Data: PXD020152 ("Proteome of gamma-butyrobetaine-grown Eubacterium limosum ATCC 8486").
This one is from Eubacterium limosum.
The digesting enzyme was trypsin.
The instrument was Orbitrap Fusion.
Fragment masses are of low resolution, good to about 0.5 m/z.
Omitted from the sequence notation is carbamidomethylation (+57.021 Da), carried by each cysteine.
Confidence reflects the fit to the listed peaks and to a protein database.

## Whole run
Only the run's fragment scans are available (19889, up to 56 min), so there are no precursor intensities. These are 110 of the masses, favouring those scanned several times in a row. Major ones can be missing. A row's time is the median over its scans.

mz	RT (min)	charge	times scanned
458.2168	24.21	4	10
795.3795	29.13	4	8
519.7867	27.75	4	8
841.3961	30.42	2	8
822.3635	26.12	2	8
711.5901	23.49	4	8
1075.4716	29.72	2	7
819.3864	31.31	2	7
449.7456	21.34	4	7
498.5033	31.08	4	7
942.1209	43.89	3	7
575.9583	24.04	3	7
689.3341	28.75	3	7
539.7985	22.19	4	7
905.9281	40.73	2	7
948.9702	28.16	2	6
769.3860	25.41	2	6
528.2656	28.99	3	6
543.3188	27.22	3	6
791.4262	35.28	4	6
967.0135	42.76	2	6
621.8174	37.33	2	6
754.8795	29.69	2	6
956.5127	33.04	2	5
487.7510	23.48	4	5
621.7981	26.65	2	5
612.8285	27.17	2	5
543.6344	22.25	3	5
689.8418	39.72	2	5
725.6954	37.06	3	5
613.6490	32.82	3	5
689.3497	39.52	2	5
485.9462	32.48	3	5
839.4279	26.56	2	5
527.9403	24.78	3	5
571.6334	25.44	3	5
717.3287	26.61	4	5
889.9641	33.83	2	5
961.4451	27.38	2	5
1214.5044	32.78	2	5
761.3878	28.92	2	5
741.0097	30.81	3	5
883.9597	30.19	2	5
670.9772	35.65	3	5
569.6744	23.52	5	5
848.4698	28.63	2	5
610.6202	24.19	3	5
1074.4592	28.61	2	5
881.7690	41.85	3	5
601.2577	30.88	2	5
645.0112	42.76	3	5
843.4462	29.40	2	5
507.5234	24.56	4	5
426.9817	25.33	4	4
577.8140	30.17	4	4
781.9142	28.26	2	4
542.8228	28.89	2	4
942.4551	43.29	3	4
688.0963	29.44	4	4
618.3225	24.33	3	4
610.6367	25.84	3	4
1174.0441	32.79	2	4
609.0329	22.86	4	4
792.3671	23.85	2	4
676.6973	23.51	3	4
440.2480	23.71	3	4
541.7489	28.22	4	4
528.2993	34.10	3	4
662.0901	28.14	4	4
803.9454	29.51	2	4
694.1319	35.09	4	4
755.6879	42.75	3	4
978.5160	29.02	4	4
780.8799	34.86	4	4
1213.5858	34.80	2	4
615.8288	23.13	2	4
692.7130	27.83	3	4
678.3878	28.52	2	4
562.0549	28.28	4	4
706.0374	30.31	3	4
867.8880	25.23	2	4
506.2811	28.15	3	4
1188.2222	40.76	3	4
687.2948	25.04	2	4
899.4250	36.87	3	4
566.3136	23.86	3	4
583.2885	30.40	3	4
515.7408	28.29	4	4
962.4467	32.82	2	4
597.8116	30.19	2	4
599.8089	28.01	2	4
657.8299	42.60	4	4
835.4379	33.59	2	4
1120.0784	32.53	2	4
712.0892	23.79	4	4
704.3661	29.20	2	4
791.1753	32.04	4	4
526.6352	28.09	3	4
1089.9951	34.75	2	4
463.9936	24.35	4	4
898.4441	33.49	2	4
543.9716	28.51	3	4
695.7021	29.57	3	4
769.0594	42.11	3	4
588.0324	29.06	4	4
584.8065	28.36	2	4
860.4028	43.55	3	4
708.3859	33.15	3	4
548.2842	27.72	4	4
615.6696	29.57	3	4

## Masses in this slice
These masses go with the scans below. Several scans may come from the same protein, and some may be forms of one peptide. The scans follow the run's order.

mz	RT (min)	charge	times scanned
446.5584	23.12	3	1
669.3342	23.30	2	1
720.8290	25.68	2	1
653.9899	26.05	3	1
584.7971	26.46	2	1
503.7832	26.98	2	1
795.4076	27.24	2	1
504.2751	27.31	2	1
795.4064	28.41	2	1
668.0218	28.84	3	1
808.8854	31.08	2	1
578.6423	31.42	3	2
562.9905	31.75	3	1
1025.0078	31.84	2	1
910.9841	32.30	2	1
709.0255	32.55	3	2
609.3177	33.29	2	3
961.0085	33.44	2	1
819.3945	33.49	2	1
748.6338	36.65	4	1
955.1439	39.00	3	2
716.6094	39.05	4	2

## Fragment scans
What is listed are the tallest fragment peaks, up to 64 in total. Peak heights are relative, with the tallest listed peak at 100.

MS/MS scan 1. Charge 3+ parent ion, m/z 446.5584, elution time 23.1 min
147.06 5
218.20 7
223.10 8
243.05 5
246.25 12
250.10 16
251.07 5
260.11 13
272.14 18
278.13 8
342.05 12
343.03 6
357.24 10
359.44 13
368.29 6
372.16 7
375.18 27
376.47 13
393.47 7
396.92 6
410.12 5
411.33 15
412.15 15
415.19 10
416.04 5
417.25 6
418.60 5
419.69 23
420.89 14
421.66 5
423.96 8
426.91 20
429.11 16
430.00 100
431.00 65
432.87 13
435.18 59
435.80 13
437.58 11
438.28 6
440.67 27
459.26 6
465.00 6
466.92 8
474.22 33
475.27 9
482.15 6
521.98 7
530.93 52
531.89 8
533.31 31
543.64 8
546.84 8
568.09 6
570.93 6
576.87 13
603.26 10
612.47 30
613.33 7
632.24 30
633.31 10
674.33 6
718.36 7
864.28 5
What each peak is:
| m/z | ion |
|---|---|
| 147.06 | y1 |
| 246.25 | y2 |
| 250.10 | a2 |
| 260.11 | b2-H2O |
| 278.13 | b2 |
| 357.24 | y3-H2O |
| 359.44 | b6-H2O^2 or y6^2 |
| 368.29 | b6^2 |
| 375.18 | y3 |
| 417.25 | y7^2 |
| 432.87 | b7^2 |
| 440.67 | p-H2O^3 |
| 466.92 | y8^2 |
| 474.22 | y4 |
| 475.27 | y4 iso1 |
| 482.15 | b8^2 |
| 530.93 | y9^2 |
| 546.84 | b9^2 |
| 603.26 | y5 |
| 612.47 | y10^2 |
| 718.36 | y6 |
| 864.28 | b7 |
Peptide: NYKVDDEVEVK - very high, 99%
From: 4-hydroxy-3-methylbut-2-enyl diphosphate reductase (ispH, A0AAC9W4U9)

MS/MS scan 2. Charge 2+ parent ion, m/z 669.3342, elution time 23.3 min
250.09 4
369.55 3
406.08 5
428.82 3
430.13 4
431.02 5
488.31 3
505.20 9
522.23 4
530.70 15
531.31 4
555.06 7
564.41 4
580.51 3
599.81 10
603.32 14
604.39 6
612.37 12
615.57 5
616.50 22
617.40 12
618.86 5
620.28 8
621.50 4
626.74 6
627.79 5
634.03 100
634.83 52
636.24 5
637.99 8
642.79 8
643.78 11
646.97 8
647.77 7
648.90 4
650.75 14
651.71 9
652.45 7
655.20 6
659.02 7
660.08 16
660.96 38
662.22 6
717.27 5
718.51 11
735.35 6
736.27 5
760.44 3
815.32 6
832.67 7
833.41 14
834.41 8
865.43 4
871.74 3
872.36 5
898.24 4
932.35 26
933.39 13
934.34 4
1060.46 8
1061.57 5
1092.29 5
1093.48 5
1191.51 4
Same neutral mass as scan 1, at another charge and at about the same time. The peaks in common include that scan's y5, y6, y9^2 and y10^2.
What each peak is:
| m/z | ion |
|---|---|
| 250.09 | a2 |
| 406.08 | b3 |
| 488.31 | b4-NH3 |
| 505.20 | b4 |
| 530.70 | y9^2 |
| 603.32 | y5 |
| 604.39 | y5 iso1 |
| 612.37 | y10^2 |
| 620.28 | b5 |
| 660.08 | p-H2O^2 |
| 717.27 | b6-H2O |
| 718.51 | y6 |
| 735.35 | b6 |
| 815.32 | y7-H2O |
| 833.41 | y7 |
| 834.41 | y7 iso1 |
| 932.35 | y8 |
| 933.39 | y8 iso1 |
| 1060.46 | y9 |
| 1061.57 | y9 iso1 |
| 1191.51 | b10 |
Peptide: NYKVDDEVEVK - very high, 99%
From: 4-hydroxy-3-methylbut-2-enyl diphosphate reductase (ispH, A0AAC9W4U9)

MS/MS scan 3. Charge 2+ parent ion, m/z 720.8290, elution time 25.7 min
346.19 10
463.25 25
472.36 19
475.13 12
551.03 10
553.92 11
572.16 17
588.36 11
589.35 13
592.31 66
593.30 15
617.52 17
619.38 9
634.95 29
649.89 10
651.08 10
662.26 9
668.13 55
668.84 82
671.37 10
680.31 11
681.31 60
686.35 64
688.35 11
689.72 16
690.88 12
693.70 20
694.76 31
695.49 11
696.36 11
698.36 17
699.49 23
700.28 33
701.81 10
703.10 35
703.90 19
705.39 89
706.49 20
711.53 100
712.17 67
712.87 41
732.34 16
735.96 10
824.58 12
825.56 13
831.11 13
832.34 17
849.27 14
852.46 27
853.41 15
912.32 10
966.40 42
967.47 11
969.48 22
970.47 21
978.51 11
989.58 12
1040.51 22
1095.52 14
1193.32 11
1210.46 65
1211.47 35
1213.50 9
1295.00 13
What each peak is:
| m/z | ion |
|---|---|
| 346.19 | b3 |
| 463.25 | y4 |
| 475.13 | b4 |
| 572.16 | b5-NH3 |
| 589.35 | b5 |
| 592.31 | y5 |
| 593.30 | y5 iso1 |
| 688.35 | y6-NH3 |
| 705.39 | y6 |
| 706.49 | y6 iso1 |
| 711.53 | p-H2O^2 |
| 832.34 | b7-NH3 |
| 849.27 | b7 |
| 852.46 | y7 |
| 853.41 | y7 iso1 |
| 966.40 | y8 |
| 967.47 | y8 iso1 |
| 978.51 | b8 |
| 1095.52 | y9 |
| 1210.46 | y10 |
| 1211.47 | y10 iso1 |
Peptide: TEDENFIENTTK - very high, 99%
From: DUF3037 family protein (B2M23_20735, A0AAC9W585)

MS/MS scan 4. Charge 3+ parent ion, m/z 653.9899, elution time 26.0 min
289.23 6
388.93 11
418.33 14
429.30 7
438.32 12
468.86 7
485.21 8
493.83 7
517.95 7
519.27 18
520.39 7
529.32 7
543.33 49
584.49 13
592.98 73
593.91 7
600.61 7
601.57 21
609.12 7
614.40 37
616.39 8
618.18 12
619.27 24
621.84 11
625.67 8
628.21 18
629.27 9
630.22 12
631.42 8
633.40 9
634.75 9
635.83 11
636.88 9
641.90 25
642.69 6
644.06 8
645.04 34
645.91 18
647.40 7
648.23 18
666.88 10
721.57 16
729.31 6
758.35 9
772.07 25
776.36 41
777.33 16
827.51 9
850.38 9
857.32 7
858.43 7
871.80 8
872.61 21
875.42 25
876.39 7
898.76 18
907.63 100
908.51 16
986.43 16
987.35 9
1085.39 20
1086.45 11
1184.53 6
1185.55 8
What each peak is:
| m/z | ion |
|---|---|
| 289.23 | y3 |
| 388.93 | y7^2 |
| 418.33 | y4 |
| 438.32 | y8^2 |
| 493.83 | b8^2 |
| 519.27 | y5 |
| 520.39 | y5 iso1 |
| 543.33 | b9^2 |
| 592.98 | b10^2 |
| 616.39 | y11^2 |
| 628.21 | b5 |
| 629.27 | b5 iso1 |
| 666.88 | y12^2 |
| 721.57 | b12^2 |
| 729.31 | b6 |
| 758.35 | y7-H2O |
| 772.07 | b13^2 |
| 776.36 | y7 |
| 777.33 | y7 iso1 |
| 827.51 | b14-H2O^2 |
| 850.38 | y15-H2O^2 |
| 857.32 | b7 |
| 871.80 | b15^2 |
| 875.42 | y8 |
| 876.39 | y8 iso1 |
| 907.63 | b16^2 |
| 986.43 | b8 |
| 987.35 | b8 iso1 |
| 1184.53 | b10 |
Peptide: LEQEQTQEVVQETEAAK - very high, 99%
From: 4-hydroxy-3-methylbut-2-enyl diphosphate reductase (ispH, A0AAC9W4U9)

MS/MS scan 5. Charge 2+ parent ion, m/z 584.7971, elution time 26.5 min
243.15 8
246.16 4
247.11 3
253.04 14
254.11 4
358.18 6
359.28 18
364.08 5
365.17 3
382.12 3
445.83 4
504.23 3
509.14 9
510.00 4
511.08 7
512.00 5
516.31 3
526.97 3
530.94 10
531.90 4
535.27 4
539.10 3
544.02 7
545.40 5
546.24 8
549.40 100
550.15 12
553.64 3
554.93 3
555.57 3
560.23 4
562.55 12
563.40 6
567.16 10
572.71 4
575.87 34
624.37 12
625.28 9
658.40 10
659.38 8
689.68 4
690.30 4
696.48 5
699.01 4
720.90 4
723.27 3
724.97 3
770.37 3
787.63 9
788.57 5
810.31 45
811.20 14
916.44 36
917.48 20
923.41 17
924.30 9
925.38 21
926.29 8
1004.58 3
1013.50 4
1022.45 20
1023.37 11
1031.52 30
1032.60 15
What each peak is:
| m/z | ion |
|---|---|
| 246.16 | y2 |
| 253.04 | b2 |
| 359.28 | y3 |
| 364.08 | b3-H2O |
| 382.12 | b3 |
| 511.08 | b4 |
| 516.31 | y9^2 |
| 545.40 | y5 |
| 575.87 | p-H2O^2 |
| 624.37 | b5 |
| 658.40 | y6 |
| 770.37 | y7-NH3 |
| 810.31 | b7 |
| 811.20 | b7 iso1 |
| 916.44 | y8 |
| 917.48 | y8 iso1 |
| 923.41 | b8 |
| 924.30 | b8 iso1 |
| 1004.58 | b9-H2O |
| 1013.50 | y9-H2O |
| 1022.45 | b9 |
| 1023.37 | b9 iso1 |
| 1031.52 | y9 |
| 1032.60 | y9 iso1 |
Peptide: HDEELADLVK - very high, 99%
From: 4-hydroxy-3-methylbut-2-enyl diphosphate reductase (ispH, A0AAC9W4U9)

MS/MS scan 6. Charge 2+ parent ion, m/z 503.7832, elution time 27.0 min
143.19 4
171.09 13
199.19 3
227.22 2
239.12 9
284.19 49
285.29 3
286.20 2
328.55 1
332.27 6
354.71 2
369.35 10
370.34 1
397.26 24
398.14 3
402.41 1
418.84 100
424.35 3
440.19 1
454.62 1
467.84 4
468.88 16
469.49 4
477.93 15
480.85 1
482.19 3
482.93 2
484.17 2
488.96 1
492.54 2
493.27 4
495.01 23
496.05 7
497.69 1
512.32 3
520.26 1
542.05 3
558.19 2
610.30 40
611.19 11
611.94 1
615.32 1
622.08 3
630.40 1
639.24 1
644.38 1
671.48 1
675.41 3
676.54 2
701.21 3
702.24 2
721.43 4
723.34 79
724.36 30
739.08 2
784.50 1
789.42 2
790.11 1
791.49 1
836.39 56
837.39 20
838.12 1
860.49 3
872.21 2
What each peak is:
| m/z | ion |
|---|---|
| 143.19 | a2 |
| 171.09 | b2 |
| 284.19 | b3 |
| 332.27 | y3 |
| 369.35 | a4 |
| 397.26 | b4 |
| 398.14 | b4 iso1 |
| 418.84 | y7^2 |
| 495.01 | p-H2O^2 |
| 512.32 | b5 |
| 610.30 | y5 |
| 611.19 | y5 iso1 |
| 675.41 | b6 |
| 676.54 | b6 iso1 |
| 723.34 | y6 |
| 724.36 | y6 iso1 |
| 836.39 | y7 |
| 837.39 | y7 iso1 |
| 860.49 | b8 |
Peptide: GIIIDYNAK - very high, 99%
From: 4-hydroxy-3-methylbut-2-enyl diphosphate reductase (ispH, A0AAC9W4U9)

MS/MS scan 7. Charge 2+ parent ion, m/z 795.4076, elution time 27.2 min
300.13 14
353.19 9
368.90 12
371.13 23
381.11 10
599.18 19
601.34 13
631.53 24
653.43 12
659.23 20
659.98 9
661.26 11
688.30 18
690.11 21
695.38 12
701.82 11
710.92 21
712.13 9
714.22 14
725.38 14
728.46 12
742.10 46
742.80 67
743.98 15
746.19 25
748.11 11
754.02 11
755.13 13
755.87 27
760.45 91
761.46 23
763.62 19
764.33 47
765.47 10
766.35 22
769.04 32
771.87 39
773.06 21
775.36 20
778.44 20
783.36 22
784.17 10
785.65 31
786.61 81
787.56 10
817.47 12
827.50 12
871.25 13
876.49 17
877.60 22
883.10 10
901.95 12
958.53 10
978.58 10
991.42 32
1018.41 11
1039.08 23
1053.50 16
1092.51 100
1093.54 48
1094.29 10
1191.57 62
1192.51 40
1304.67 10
What each peak is:
| m/z | ion |
|---|---|
| 371.13 | a4 |
| 381.11 | b4-H2O |
| 599.18 | b6 |
| 688.30 | y14^2 |
| 714.22 | b7 |
| 786.61 | p-H2O^2 |
| 827.50 | b8 |
| 876.49 | y9 |
| 991.42 | y10 |
| 1092.51 | y11 |
| 1093.54 | y11 iso1 |
| 1191.57 | y12 |
| 1192.51 | y12 iso1 |
| 1304.67 | y13 |
Peptide: VN[+0.9840]AIVTDLNDGSGSVK - high, 95%
From: 4-hydroxy-3-methylbut-2-enyl diphosphate reductase (ispH, A0AAC9W4U9)

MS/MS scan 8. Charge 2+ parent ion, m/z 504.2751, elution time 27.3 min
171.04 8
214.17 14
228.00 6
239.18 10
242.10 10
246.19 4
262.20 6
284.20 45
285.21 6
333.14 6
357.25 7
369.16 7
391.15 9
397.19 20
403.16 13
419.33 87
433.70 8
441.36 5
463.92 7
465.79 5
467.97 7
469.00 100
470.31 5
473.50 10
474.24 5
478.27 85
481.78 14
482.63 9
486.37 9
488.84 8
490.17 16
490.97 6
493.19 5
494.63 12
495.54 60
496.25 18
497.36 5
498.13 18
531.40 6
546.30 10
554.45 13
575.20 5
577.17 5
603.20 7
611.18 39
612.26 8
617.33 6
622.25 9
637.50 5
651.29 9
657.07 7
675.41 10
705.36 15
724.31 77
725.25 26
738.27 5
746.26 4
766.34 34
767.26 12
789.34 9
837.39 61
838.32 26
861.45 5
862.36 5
Relative to scan 6, this peptide measures about 0.98 Da heavier. Shared peaks include scan 6's b2, b3, b4, b6 and y7^2.
What each peak is:
| m/z | ion |
|---|---|
| 171.04 | b2 |
| 284.20 | b3 |
| 333.14 | y3 |
| 397.19 | b4 |
| 419.33 | y7^2 |
| 495.54 | p-H2O^2 |
| 496.25 | y4 |
| 497.36 | y4 iso1 |
| 611.18 | y5 |
| 612.26 | y5 iso1 |
| 675.41 | b6 |
| 724.31 | y6 |
| 725.25 | y6 iso1 |
| 837.39 | y7 |
| 838.32 | y7 iso1 |
| 861.45 | b8 |
Peptide: GIIIDYN[+0.9840]AK - high, 85%
From: 4-hydroxy-3-methylbut-2-enyl diphosphate reductase (ispH, A0AAC9W4U9)

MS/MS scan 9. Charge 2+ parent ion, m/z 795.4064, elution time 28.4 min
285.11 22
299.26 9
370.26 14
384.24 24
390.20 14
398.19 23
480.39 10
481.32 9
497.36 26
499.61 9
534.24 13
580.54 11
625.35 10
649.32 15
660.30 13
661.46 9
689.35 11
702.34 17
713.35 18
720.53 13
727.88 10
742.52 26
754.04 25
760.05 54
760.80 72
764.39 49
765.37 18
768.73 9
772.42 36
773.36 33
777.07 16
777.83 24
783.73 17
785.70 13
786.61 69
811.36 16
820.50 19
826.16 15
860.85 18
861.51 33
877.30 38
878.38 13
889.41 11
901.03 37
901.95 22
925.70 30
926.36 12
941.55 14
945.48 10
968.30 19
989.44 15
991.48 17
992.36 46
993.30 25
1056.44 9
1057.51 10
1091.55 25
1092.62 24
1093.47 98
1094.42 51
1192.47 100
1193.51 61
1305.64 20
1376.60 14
What each peak is:
| m/z | ion |
|---|---|
| 285.11 | b3 |
| 370.26 | a4 |
| 390.20 | y4 |
| 398.19 | b4 |
| 480.39 | b5-NH3 |
| 497.36 | b5 |
| 534.24 | y6 |
| 649.32 | y7 |
| 713.35 | b7 |
| 764.39 | y8 |
| 765.37 | y8 iso1 |
| 786.61 | p-H2O^2 |
| 877.30 | y9 |
| 878.38 | y9 iso1 |
| 941.55 | b9 |
| 992.36 | y10 |
| 993.30 | y10 iso1 |
| 1056.44 | b10 |
| 1093.47 | y11 |
| 1094.42 | y11 iso1 |
| 1192.47 | y12 |
| 1193.51 | y12 iso1 |
| 1305.64 | y13 |
| 1376.60 | y14 |
Peptide: VNAIVTDLN[+0.9840]DGSGSVK - very high, 99%
From: 4-hydroxy-3-methylbut-2-enyl diphosphate reductase (ispH, A0AAC9W4U9)

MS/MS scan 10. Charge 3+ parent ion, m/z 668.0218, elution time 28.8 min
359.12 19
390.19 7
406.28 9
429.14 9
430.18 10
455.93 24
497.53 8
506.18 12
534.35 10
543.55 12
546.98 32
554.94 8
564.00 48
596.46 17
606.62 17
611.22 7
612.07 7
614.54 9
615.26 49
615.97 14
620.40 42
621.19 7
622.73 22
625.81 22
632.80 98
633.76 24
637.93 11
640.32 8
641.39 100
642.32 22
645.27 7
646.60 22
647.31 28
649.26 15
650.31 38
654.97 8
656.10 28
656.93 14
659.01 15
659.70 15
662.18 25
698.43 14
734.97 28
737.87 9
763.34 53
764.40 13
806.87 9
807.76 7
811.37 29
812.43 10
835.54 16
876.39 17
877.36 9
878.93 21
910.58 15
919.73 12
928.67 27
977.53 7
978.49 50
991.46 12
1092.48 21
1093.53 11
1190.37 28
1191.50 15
Against scan 7, this peptide measures about 412.24 Da heavier. Shared peaks include that scan's y9, y10 and y11.
What each peak is:
| m/z | ion |
|---|---|
| 390.19 | y4 |
| 406.28 | b8^2 |
| 455.93 | b9^2 |
| 497.53 | b10-H2O^2 |
| 506.18 | b10^2 |
| 534.35 | y6 |
| 546.98 | y11^2 |
| 554.94 | b11-H2O^2 |
| 564.00 | b11^2 |
| 596.46 | y12^2 |
| 620.40 | b12^2 |
| 649.26 | y7 |
| 662.18 | p-H2O^3 |
| 698.43 | b7 |
| 734.97 | b14^2 |
| 763.34 | y8 |
| 764.40 | y8 iso1 |
| 806.87 | b16^2 |
| 811.37 | b8 |
| 812.43 | b8 iso1 |
| 835.54 | b17^2 |
| 876.39 | y9 |
| 877.36 | y9 iso1 |
| 878.93 | b18^2 |
| 910.58 | b9 |
| 928.67 | b19^2 |
| 991.46 | y10 |
| 1092.48 | y11 |
| 1093.53 | y11 iso1 |
Peptide: LGDKVNAIVTDLNDGSGSVK - very high, 99%
From: 4-hydroxy-3-methylbut-2-enyl diphosphate reductase (ispH, A0AAC9W4U9)

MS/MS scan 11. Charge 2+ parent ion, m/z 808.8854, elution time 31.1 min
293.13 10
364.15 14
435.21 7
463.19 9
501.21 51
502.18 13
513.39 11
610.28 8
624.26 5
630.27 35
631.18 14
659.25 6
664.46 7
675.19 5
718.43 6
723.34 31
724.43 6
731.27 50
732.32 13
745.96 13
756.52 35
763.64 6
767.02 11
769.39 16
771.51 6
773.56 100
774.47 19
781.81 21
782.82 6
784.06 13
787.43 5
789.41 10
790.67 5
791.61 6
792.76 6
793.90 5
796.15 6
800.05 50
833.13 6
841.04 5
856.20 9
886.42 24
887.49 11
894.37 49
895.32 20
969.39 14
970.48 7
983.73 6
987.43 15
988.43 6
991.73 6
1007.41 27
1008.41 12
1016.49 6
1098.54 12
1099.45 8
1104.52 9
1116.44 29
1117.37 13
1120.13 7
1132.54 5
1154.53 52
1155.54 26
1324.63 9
What each peak is:
| m/z | ion |
|---|---|
| 293.13 | b2 |
| 364.15 | b3 |
| 435.21 | a4 |
| 463.19 | b4 |
| 501.21 | y4 |
| 502.18 | y4 iso1 |
| 610.28 | b5 |
| 630.27 | y5 |
| 631.18 | y5 iso1 |
| 718.43 | y12-H2O^2 |
| 723.34 | b6 |
| 724.43 | b6 iso1 |
| 731.27 | y6 |
| 732.32 | y6 iso1 |
| 800.05 | p-H2O^2 |
| 886.42 | b7 |
| 887.49 | b7 iso1 |
| 894.37 | y7 |
| 895.32 | y7 iso1 |
| 969.39 | b8-H2O |
| 970.48 | b8-H2O iso1 |
| 987.43 | b8 |
| 988.43 | b8 iso1 |
| 1007.41 | y8 |
| 1008.41 | y8 iso1 |
| 1098.54 | b9-H2O |
| 1099.45 | b9-H2O iso1 |
| 1116.44 | b9 |
| 1117.37 | b9 iso1 |
| 1154.53 | y9 |
| 1155.54 | y9 iso1 |
| 1324.63 | y11 |
Peptide: YEAVFLYTEPNDR - very high, 99%
From: DUF3037 family protein (B2M23_20735, A0AAC9W585)

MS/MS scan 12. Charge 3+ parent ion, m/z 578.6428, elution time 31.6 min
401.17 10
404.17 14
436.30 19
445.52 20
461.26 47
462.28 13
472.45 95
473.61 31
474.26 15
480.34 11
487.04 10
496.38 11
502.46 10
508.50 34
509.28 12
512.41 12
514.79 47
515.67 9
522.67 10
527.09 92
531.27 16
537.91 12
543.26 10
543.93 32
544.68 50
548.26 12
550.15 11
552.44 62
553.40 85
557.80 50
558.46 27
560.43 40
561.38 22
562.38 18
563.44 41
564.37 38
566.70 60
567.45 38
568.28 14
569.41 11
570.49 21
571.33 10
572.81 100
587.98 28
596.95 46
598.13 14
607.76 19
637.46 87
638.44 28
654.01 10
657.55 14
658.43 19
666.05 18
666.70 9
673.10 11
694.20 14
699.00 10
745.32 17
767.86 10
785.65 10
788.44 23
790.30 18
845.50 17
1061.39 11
What each peak is:
| m/z | ion |
|---|---|
| 401.17 | b3-H2O |
| 404.17 | y4 |
| 461.26 | y5 |
| 462.28 | y5 iso1 |
| 531.27 | b9^2 or b4-NH3 |
| 543.26 | y6-NH3 |
| 548.26 | b4 |
| 560.43 | y6 |
| 572.81 | p-H2O^3 |
| 587.98 | b10^2 |
| 637.46 | b11^2 |
| 658.43 | y13^2 |
| 666.05 | b12^2 |
| 788.44 | y8 |
| 790.30 | b6 |
| 845.50 | y9 |
| 1061.39 | b9 |
Peptide: RFDELEVGDIVGGTVK - very high, 99%
From: 4-hydroxy-3-methylbut-2-enyl diphosphate reductase (ispH, A0AAC9W4U9)

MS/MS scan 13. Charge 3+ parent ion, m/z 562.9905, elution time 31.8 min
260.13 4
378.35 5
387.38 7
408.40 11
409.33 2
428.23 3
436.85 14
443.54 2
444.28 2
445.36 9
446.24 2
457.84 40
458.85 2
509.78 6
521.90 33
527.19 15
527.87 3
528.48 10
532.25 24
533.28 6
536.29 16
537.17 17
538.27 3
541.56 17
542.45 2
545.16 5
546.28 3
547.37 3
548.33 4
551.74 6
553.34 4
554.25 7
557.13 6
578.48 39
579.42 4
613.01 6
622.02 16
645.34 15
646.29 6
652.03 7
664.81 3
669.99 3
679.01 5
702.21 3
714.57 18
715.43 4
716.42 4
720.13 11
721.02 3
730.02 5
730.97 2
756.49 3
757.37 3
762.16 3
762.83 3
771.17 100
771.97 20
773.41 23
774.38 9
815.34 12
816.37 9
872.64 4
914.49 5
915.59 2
What each peak is:
| m/z | ion |
|---|---|
| 260.13 | y2 |
| 387.38 | y7^2 |
| 408.40 | b7^2 |
| 436.85 | y8^2 |
| 445.36 | y4 |
| 446.24 | y4 iso1 |
| 457.84 | b8^2 |
| 521.90 | y10^2 or b9^2 |
| 532.25 | y5 |
| 533.28 | y5 iso1 |
| 578.48 | b10^2 |
| 622.02 | b11^2 |
| 645.34 | y6 or b5 |
| 714.57 | b13^2 |
| 771.17 | b14^2 |
| 773.41 | y7 |
| 774.38 | y7 iso1 |
| 815.34 | b7 |
| 914.49 | b8 |
| 915.59 | b8 iso1 |
Peptide: RPVYEGLVQLSNAIK - very high, 99%
From: NAD(P)H-dependent oxidoreductase (PTZ04_07985, A0ABT5UMN5)

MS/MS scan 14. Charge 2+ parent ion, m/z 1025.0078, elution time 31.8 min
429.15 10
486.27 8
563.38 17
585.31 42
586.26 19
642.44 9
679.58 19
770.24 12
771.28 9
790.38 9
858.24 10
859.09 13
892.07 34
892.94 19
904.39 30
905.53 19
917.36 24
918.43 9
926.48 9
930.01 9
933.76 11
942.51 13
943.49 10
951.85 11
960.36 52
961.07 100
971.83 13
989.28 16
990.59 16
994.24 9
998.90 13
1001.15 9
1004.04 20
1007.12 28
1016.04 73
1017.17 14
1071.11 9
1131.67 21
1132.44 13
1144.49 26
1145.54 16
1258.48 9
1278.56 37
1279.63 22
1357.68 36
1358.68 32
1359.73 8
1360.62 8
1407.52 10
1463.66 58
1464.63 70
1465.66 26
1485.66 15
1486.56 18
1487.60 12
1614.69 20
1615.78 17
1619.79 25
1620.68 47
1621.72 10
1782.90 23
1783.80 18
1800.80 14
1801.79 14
What each peak is: no ion series assigned
Peptide: unknown

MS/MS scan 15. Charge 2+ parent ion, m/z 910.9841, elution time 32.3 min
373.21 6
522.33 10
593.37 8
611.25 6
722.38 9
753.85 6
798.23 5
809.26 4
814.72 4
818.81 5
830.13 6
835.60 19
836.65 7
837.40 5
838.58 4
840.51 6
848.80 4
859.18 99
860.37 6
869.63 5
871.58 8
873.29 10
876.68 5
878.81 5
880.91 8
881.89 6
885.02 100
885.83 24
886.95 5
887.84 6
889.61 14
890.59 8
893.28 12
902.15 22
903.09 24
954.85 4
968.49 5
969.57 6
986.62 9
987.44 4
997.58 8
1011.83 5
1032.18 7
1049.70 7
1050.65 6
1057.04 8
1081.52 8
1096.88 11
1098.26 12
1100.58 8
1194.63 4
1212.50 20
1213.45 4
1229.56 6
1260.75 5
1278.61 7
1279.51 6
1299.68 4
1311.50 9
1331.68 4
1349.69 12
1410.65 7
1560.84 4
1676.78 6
What each peak is:
| m/z | ion |
|---|---|
| 373.21 | b3 |
| 522.33 | y4 |
| 593.37 | y5 |
| 722.38 | y6 |
| 835.60 | y7 |
| 836.65 | y7 iso1 |
| 902.15 | p-H2O^2 |
| 968.49 | b9-H2O |
| 969.57 | b9-NH3 |
| 986.62 | b9 |
| 987.44 | b9 iso1 |
| 1049.70 | y9 |
| 1050.65 | y9 iso1 |
| 1260.75 | y11-H2O |
| 1278.61 | y11 |
| 1279.51 | y11 iso1 |
| 1299.68 | b12 |
| 1331.68 | y12-H2O |
| 1349.69 | y12 |
| 1560.84 | b14 |
Peptide: ICVVAQTTIIEANFNK - very high, 99%
From: 4-hydroxy-3-methylbut-2-enyl diphosphate reductase (ispH, A0AAC9W4U9)

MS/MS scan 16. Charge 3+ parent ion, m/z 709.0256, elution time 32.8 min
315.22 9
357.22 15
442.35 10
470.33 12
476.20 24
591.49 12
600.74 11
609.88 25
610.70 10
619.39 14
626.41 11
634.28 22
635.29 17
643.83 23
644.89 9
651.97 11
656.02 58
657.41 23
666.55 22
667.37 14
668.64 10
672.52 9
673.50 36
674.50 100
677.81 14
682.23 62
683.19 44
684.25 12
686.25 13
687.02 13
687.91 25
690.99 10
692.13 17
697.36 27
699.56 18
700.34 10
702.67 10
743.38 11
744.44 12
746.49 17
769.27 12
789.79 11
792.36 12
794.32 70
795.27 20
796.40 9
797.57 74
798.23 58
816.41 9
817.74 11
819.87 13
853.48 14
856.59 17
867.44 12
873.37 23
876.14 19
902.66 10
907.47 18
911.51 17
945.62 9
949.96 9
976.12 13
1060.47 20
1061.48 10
What each peak is:
| m/z | ion |
|---|---|
| 476.20 | y4 |
| 609.88 | b11^2 |
| 634.28 | y6 |
| 666.55 | b12^2 |
| 743.38 | b7 |
| 746.49 | b13^2 |
| 794.32 | y7 |
| 795.27 | y7 iso1 |
| 797.57 | y14^2 |
| 876.14 | b16^2 |
| 907.47 | y8 |
| 976.12 | b18^2 |
Peptide: SKADEIVIFNTICSATAER - very high, 99%
From: 4-hydroxy-3-methylbut-2-enyl diphosphate reductase (ispH, A0AAC9W4U9)

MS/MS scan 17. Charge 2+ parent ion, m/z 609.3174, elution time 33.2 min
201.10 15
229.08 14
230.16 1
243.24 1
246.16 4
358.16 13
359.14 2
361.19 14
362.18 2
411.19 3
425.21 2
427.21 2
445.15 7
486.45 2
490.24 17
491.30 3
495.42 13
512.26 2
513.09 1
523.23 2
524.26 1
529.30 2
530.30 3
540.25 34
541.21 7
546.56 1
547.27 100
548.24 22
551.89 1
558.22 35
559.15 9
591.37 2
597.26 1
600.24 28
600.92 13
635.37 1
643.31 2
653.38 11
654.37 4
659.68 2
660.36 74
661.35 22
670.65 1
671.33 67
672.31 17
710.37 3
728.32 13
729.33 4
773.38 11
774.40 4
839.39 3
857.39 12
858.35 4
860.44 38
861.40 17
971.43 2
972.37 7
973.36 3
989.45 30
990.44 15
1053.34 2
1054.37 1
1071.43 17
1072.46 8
What each peak is:
| m/z | ion |
|---|---|
| 201.10 | a2 |
| 229.08 | b2 |
| 246.16 | y2 |
| 358.16 | b3 |
| 359.14 | b3 iso1 |
| 361.19 | y3 |
| 362.18 | y3 iso1 |
| 427.21 | b4-H2O |
| 445.15 | b4 |
| 490.24 | y4 |
| 491.30 | y4 iso1 |
| 495.42 | y9^2 |
| 529.30 | y5-H2O |
| 540.25 | b5-H2O |
| 541.21 | b5-H2O iso1 |
| 547.27 | y5 |
| 548.24 | y5 iso1 |
| 558.22 | b5 |
| 559.15 | b5 iso1 |
| 600.24 | p-H2O^2 |
| 653.38 | b6-H2O |
| 654.37 | b6-H2O iso1 |
| 660.36 | y6 |
| 661.35 | y6 iso1 |
| 671.33 | b6 |
| 672.31 | b6 iso1 |
| 710.37 | b7-H2O |
| 728.32 | b7 |
| 729.33 | b7 iso1 |
| 773.38 | y7 |
| 774.40 | y7 iso1 |
| 839.39 | b8-H2O |
| 857.39 | b8 |
| 858.35 | b8 iso1 |
| 860.44 | y8 |
| 861.40 | y8 iso1 |
| 971.43 | y9-H2O |
| 989.45 | y9 |
| 990.44 | y9 iso1 |
| 1071.43 | b10 |
| 1072.46 | b10 iso1 |
Peptide: DLESLIGEDVK - very high, 99%
From: 4-hydroxy-3-methylbut-2-enyl diphosphate reductase (ispH, A0AAC9W4U9)

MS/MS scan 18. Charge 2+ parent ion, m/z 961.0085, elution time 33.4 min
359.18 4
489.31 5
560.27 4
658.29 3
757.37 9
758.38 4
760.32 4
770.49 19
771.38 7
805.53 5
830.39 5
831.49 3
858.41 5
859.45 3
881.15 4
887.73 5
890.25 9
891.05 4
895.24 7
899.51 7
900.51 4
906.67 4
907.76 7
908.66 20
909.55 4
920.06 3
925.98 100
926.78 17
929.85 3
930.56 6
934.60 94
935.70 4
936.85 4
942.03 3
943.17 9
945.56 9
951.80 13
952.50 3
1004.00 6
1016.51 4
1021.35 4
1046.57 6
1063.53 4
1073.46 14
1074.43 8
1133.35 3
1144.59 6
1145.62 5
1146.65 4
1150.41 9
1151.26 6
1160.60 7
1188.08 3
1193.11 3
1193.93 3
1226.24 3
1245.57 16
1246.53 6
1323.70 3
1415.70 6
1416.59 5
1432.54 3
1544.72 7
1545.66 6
What each peak is:
| m/z | ion |
|---|---|
| 359.18 | y3 |
| 489.31 | b4-NH3 |
| 658.29 | b6-H2O |
| 757.37 | y6 |
| 758.38 | y6 iso1 |
| 760.32 | b7-NH3 |
| 830.39 | b8-H2O |
| 858.41 | y7 |
| 859.45 | y7 iso1 |
| 945.56 | y8 |
| 951.80 | p-H2O^2 |
| 1016.51 | y9 |
| 1063.53 | b11 |
| 1073.46 | y10 |
| 1074.43 | y10 iso1 |
| 1144.59 | y11 |
| 1245.57 | y12 |
| 1246.53 | y12 iso1 |
| 1415.70 | y14 |
| 1416.59 | y14 iso1 |
| 1544.72 | b15-H2O |
Peptide: YQTIGITAGASTPDWIVK - very high, 98%
From: 4-hydroxy-3-methylbut-2-enyl diphosphate reductase (ispH, A0AAC9W4U9)

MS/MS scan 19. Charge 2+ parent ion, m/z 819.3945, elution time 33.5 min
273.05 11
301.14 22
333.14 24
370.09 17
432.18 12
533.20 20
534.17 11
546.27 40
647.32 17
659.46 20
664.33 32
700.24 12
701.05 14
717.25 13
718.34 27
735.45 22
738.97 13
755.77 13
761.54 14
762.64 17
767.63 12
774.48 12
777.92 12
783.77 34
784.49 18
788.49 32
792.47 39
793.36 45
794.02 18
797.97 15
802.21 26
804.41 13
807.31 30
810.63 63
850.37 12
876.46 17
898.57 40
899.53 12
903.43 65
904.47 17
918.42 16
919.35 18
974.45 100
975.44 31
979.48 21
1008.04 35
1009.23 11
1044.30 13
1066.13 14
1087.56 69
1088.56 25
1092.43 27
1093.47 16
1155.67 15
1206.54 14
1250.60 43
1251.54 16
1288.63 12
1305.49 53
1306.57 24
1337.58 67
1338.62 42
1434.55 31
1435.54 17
What each peak is:
| m/z | ion |
|---|---|
| 273.05 | a2 |
| 301.14 | b2 |
| 333.14 | y3 |
| 370.09 | b3-H2O |
| 432.18 | y4 |
| 533.20 | b4-H2O |
| 546.27 | y5 |
| 647.32 | b5-NH3 |
| 659.46 | y6 |
| 664.33 | b5 |
| 717.25 | b6-H2O |
| 718.34 | b6-NH3 |
| 735.45 | b6 |
| 762.64 | y13^2 |
| 788.49 | y7 |
| 810.63 | p-H2O^2 |
| 850.37 | b7 |
| 903.43 | y8 |
| 904.47 | y8 iso1 |
| 974.45 | y9 |
| 975.44 | y9 iso1 |
| 979.48 | b8 |
| 1087.56 | y10 |
| 1088.56 | y10 iso1 |
| 1092.43 | b9 |
| 1093.47 | b9 iso1 |
| 1206.54 | b10 |
| 1250.60 | y11 |
| 1251.54 | y11 iso1 |
| 1288.63 | b11-NH3 |
| 1305.49 | b11 |
| 1306.57 | b11 iso1 |
| 1337.58 | y12 |
| 1338.62 | y12 iso1 |
| 1434.55 | b12 |
| 1435.54 | b12 iso1 |
Peptide: NWSYIADELNVEGK - very high, 99%
From: DUF3037 family protein (B2M23_20735, A0AAC9W585)

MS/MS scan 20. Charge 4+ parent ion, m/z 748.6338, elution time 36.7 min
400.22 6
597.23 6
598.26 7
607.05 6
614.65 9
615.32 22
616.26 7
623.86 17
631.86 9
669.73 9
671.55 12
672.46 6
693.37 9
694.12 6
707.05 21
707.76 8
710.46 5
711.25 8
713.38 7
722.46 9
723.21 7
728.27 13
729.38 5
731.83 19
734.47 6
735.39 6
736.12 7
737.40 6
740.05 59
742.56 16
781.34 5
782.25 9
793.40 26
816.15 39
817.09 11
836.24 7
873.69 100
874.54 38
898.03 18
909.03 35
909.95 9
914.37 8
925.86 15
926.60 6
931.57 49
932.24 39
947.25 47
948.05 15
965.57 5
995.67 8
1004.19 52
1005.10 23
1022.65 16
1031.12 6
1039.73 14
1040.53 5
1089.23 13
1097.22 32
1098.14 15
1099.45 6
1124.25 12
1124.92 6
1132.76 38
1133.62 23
What each peak is:
| m/z | ion |
|---|---|
| 597.23 | b6-H2O |
| 598.26 | b6-NH3 |
| 607.05 | y10^2 |
| 615.32 | b6 |
| 616.26 | b6 iso1 |
| 631.86 | y16^3 |
| 671.55 | y11^2 |
| 707.05 | y12^2 |
| 710.46 | b7-H2O |
| 711.25 | b7-NH3 |
| 728.27 | b7 |
| 729.38 | b7 iso1 |
| 731.83 | y19^3 |
| 742.56 | y13^2 |
| 793.40 | y21^3 |
| 816.15 | y14^2 |
| 873.69 | y15^2 |
| 898.03 | y24^3 |
| 914.37 | b9 |
| 931.57 | y25^3 |
| 947.25 | y16^2 or b18^2 |
| 1004.19 | y17^2 |
| 1039.73 | y18^2 |
| 1097.22 | y19^2 |
| 1132.76 | y20^2 |
Peptide: AQTANEIADANFDFAAEIEESLKPIRK - very high, 99%
From: 4-hydroxy-3-methylbut-2-enyl diphosphate reductase (ispH, A0AAC9W4U9)

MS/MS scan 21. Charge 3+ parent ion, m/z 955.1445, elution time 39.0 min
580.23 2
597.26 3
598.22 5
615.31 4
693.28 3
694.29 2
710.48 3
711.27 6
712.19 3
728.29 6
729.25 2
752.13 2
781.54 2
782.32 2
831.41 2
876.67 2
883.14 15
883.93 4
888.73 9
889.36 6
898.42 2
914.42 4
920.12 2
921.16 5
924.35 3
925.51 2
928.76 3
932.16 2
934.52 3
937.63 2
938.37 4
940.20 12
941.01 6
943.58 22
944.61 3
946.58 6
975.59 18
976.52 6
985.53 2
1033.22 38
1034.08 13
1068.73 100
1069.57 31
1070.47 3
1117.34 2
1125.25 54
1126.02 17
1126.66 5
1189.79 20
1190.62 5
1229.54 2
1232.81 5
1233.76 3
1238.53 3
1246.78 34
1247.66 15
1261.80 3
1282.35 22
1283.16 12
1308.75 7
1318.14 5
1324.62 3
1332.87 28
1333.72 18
Against scan 20, this peptide measures about 128.09 Da lighter. Shared peaks include that scan's b6, b7 and b9. Moved by the same mass, divided by the ion's charge: that scan's y14^2 to 752.13 (y13^2 here), y17^2 to 940.20 (y16^2 here), y18^2 to 975.59 (y17^2 here), y19^2 to 1033.22 (y18^2 here), y20^2 to 1068.73 (y19^2 here).
What each peak is:
| m/z | ion |
|---|---|
| 597.26 | b6-H2O |
| 615.31 | b6 |
| 728.29 | b7 |
| 729.25 | b7 iso1 |
| 752.13 | y13^2 |
| 883.14 | y15^2 |
| 888.73 | y24^3 |
| 914.42 | b9 |
| 940.20 | y16^2 |
| 975.59 | y17^2 |
| 985.53 | b10 |
| 1033.22 | y18^2 |
| 1068.73 | y19^2 |
| 1125.25 | y20^2 |
| 1189.79 | y21^2 |
| 1246.78 | y22^2 |
| 1282.35 | y23^2 |
| 1332.87 | y24^2 |
Peptide: AQTANEIADANFDFAAEIEESLKPIR - high, 90%
From: 4-hydroxy-3-methylbut-2-enyl diphosphate reductase (ispH, A0AAC9W4U9)

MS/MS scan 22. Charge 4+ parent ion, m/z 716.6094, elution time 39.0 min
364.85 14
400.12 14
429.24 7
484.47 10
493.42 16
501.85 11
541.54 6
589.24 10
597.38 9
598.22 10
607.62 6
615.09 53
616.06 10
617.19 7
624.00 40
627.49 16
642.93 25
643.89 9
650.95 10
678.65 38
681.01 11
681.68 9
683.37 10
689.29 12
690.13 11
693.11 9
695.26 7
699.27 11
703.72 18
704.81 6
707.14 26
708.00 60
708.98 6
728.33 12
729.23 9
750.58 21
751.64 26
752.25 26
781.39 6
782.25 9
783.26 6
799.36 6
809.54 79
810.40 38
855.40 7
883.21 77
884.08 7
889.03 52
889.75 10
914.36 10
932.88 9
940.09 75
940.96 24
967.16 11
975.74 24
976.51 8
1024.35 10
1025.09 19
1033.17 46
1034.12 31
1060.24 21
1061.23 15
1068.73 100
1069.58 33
Same neutral mass as scan 21, at another charge and at about the same time. Recurring here: scan 21's b9, y13^2, y15^2, y16^2, y17^2, y18^2, y19^2 and y24^3.
What each peak is:
| m/z | ion |
|---|---|
| 501.85 | y13^3 |
| 589.24 | y15^3 |
| 598.22 | b6-NH3 |
| 607.62 | y10^2 |
| 615.09 | b6 |
| 616.06 | b6 iso1 |
| 642.93 | y11^2 |
| 650.95 | y17^3 |
| 678.65 | y12^2 |
| 681.68 | b13^2 |
| 689.29 | y18^3 |
| 728.33 | b7 |
| 750.58 | y20^3 |
| 752.25 | y13^2 |
| 799.36 | b8 |
| 809.54 | y14^2 |
| 855.40 | y23^3 |
| 883.21 | y15^2 |
| 889.03 | y24^3 |
| 914.36 | b9 |
| 940.09 | y16^2 |
| 975.74 | y17^2 |
| 1033.17 | y18^2 |
| 1068.73 | y19^2 |
Peptide: AQTANEIADANFDFAAEIEESLKPIR - very high, 99%
From: 4-hydroxy-3-methylbut-2-enyl diphosphate reductase (ispH, A0AAC9W4U9)

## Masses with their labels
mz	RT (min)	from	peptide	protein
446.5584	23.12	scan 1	NYKVDDEVEVK	ispH
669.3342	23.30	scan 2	NYKVDDEVEVK	ispH
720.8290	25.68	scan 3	TEDENFIENTTK	DUF3037 family protein (A0AAC9W585)
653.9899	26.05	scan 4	LEQEQTQEVVQETEAAK	ispH
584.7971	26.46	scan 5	HDEELADLVK	ispH
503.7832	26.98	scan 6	GIIIDYNAK	ispH
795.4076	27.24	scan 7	VN[+0.9840]AIVTDLNDGSGSVK	ispH
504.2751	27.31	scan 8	GIIIDYN[+0.9840]AK	ispH
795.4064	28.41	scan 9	VNAIVTDLN[+0.9840]DGSGSVK	ispH
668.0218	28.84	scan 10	LGDKVNAIVTDLNDGSGSVK	ispH
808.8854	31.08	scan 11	YEAVFLYTEPNDR	DUF3037 family protein (A0AAC9W585)
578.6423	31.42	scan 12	RFDELEVGDIVGGTVK	ispH
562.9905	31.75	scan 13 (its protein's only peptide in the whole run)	RPVYEGLVQLSNAIK	NAD(P)H-dependent oxidoreductase (A0ABT5UMN5) (rests on one peptide)
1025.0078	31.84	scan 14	unknown	-
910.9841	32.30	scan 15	ICVVAQTTIIEANFNK	ispH
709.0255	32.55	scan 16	SKADEIVIFNTICSATAER	ispH
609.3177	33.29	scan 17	DLESLIGEDVK	ispH
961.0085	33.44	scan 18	YQTIGITAGASTPDWIVK	ispH
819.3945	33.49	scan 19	NWSYIADELNVEGK	DUF3037 family protein (A0AAC9W585)
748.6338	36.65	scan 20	AQTANEIADANFDFAAEIEESLKPIRK	ispH
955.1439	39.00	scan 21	AQTANEIADANFDFAAEIEESLKPIR	ispH
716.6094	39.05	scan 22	AQTANEIADANFDFAAEIEESLKPIR	ispH

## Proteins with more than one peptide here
- Scans 1, 2, 4, 5, 6, 7, 8, 9, 10, 12, 15, 16, 17, 18, 20, 21 and 22: 13 peptides of 4-hydroxy-3-methylbut-2-enyl diphosphate reductase (ispH, A0AAC9W4U9). These scans cover residues 156-171, 178-196, 252-269, 280-323, 360-389, 449-468, 498-513 and 586-596 of its 730 residues.
- Scans 3, 11 and 19: 3 peptides of DUF3037 family protein (B2M23_20735, A0AAC9W585). These scans cover residues 105-116 and 193-219 of its 258 residues.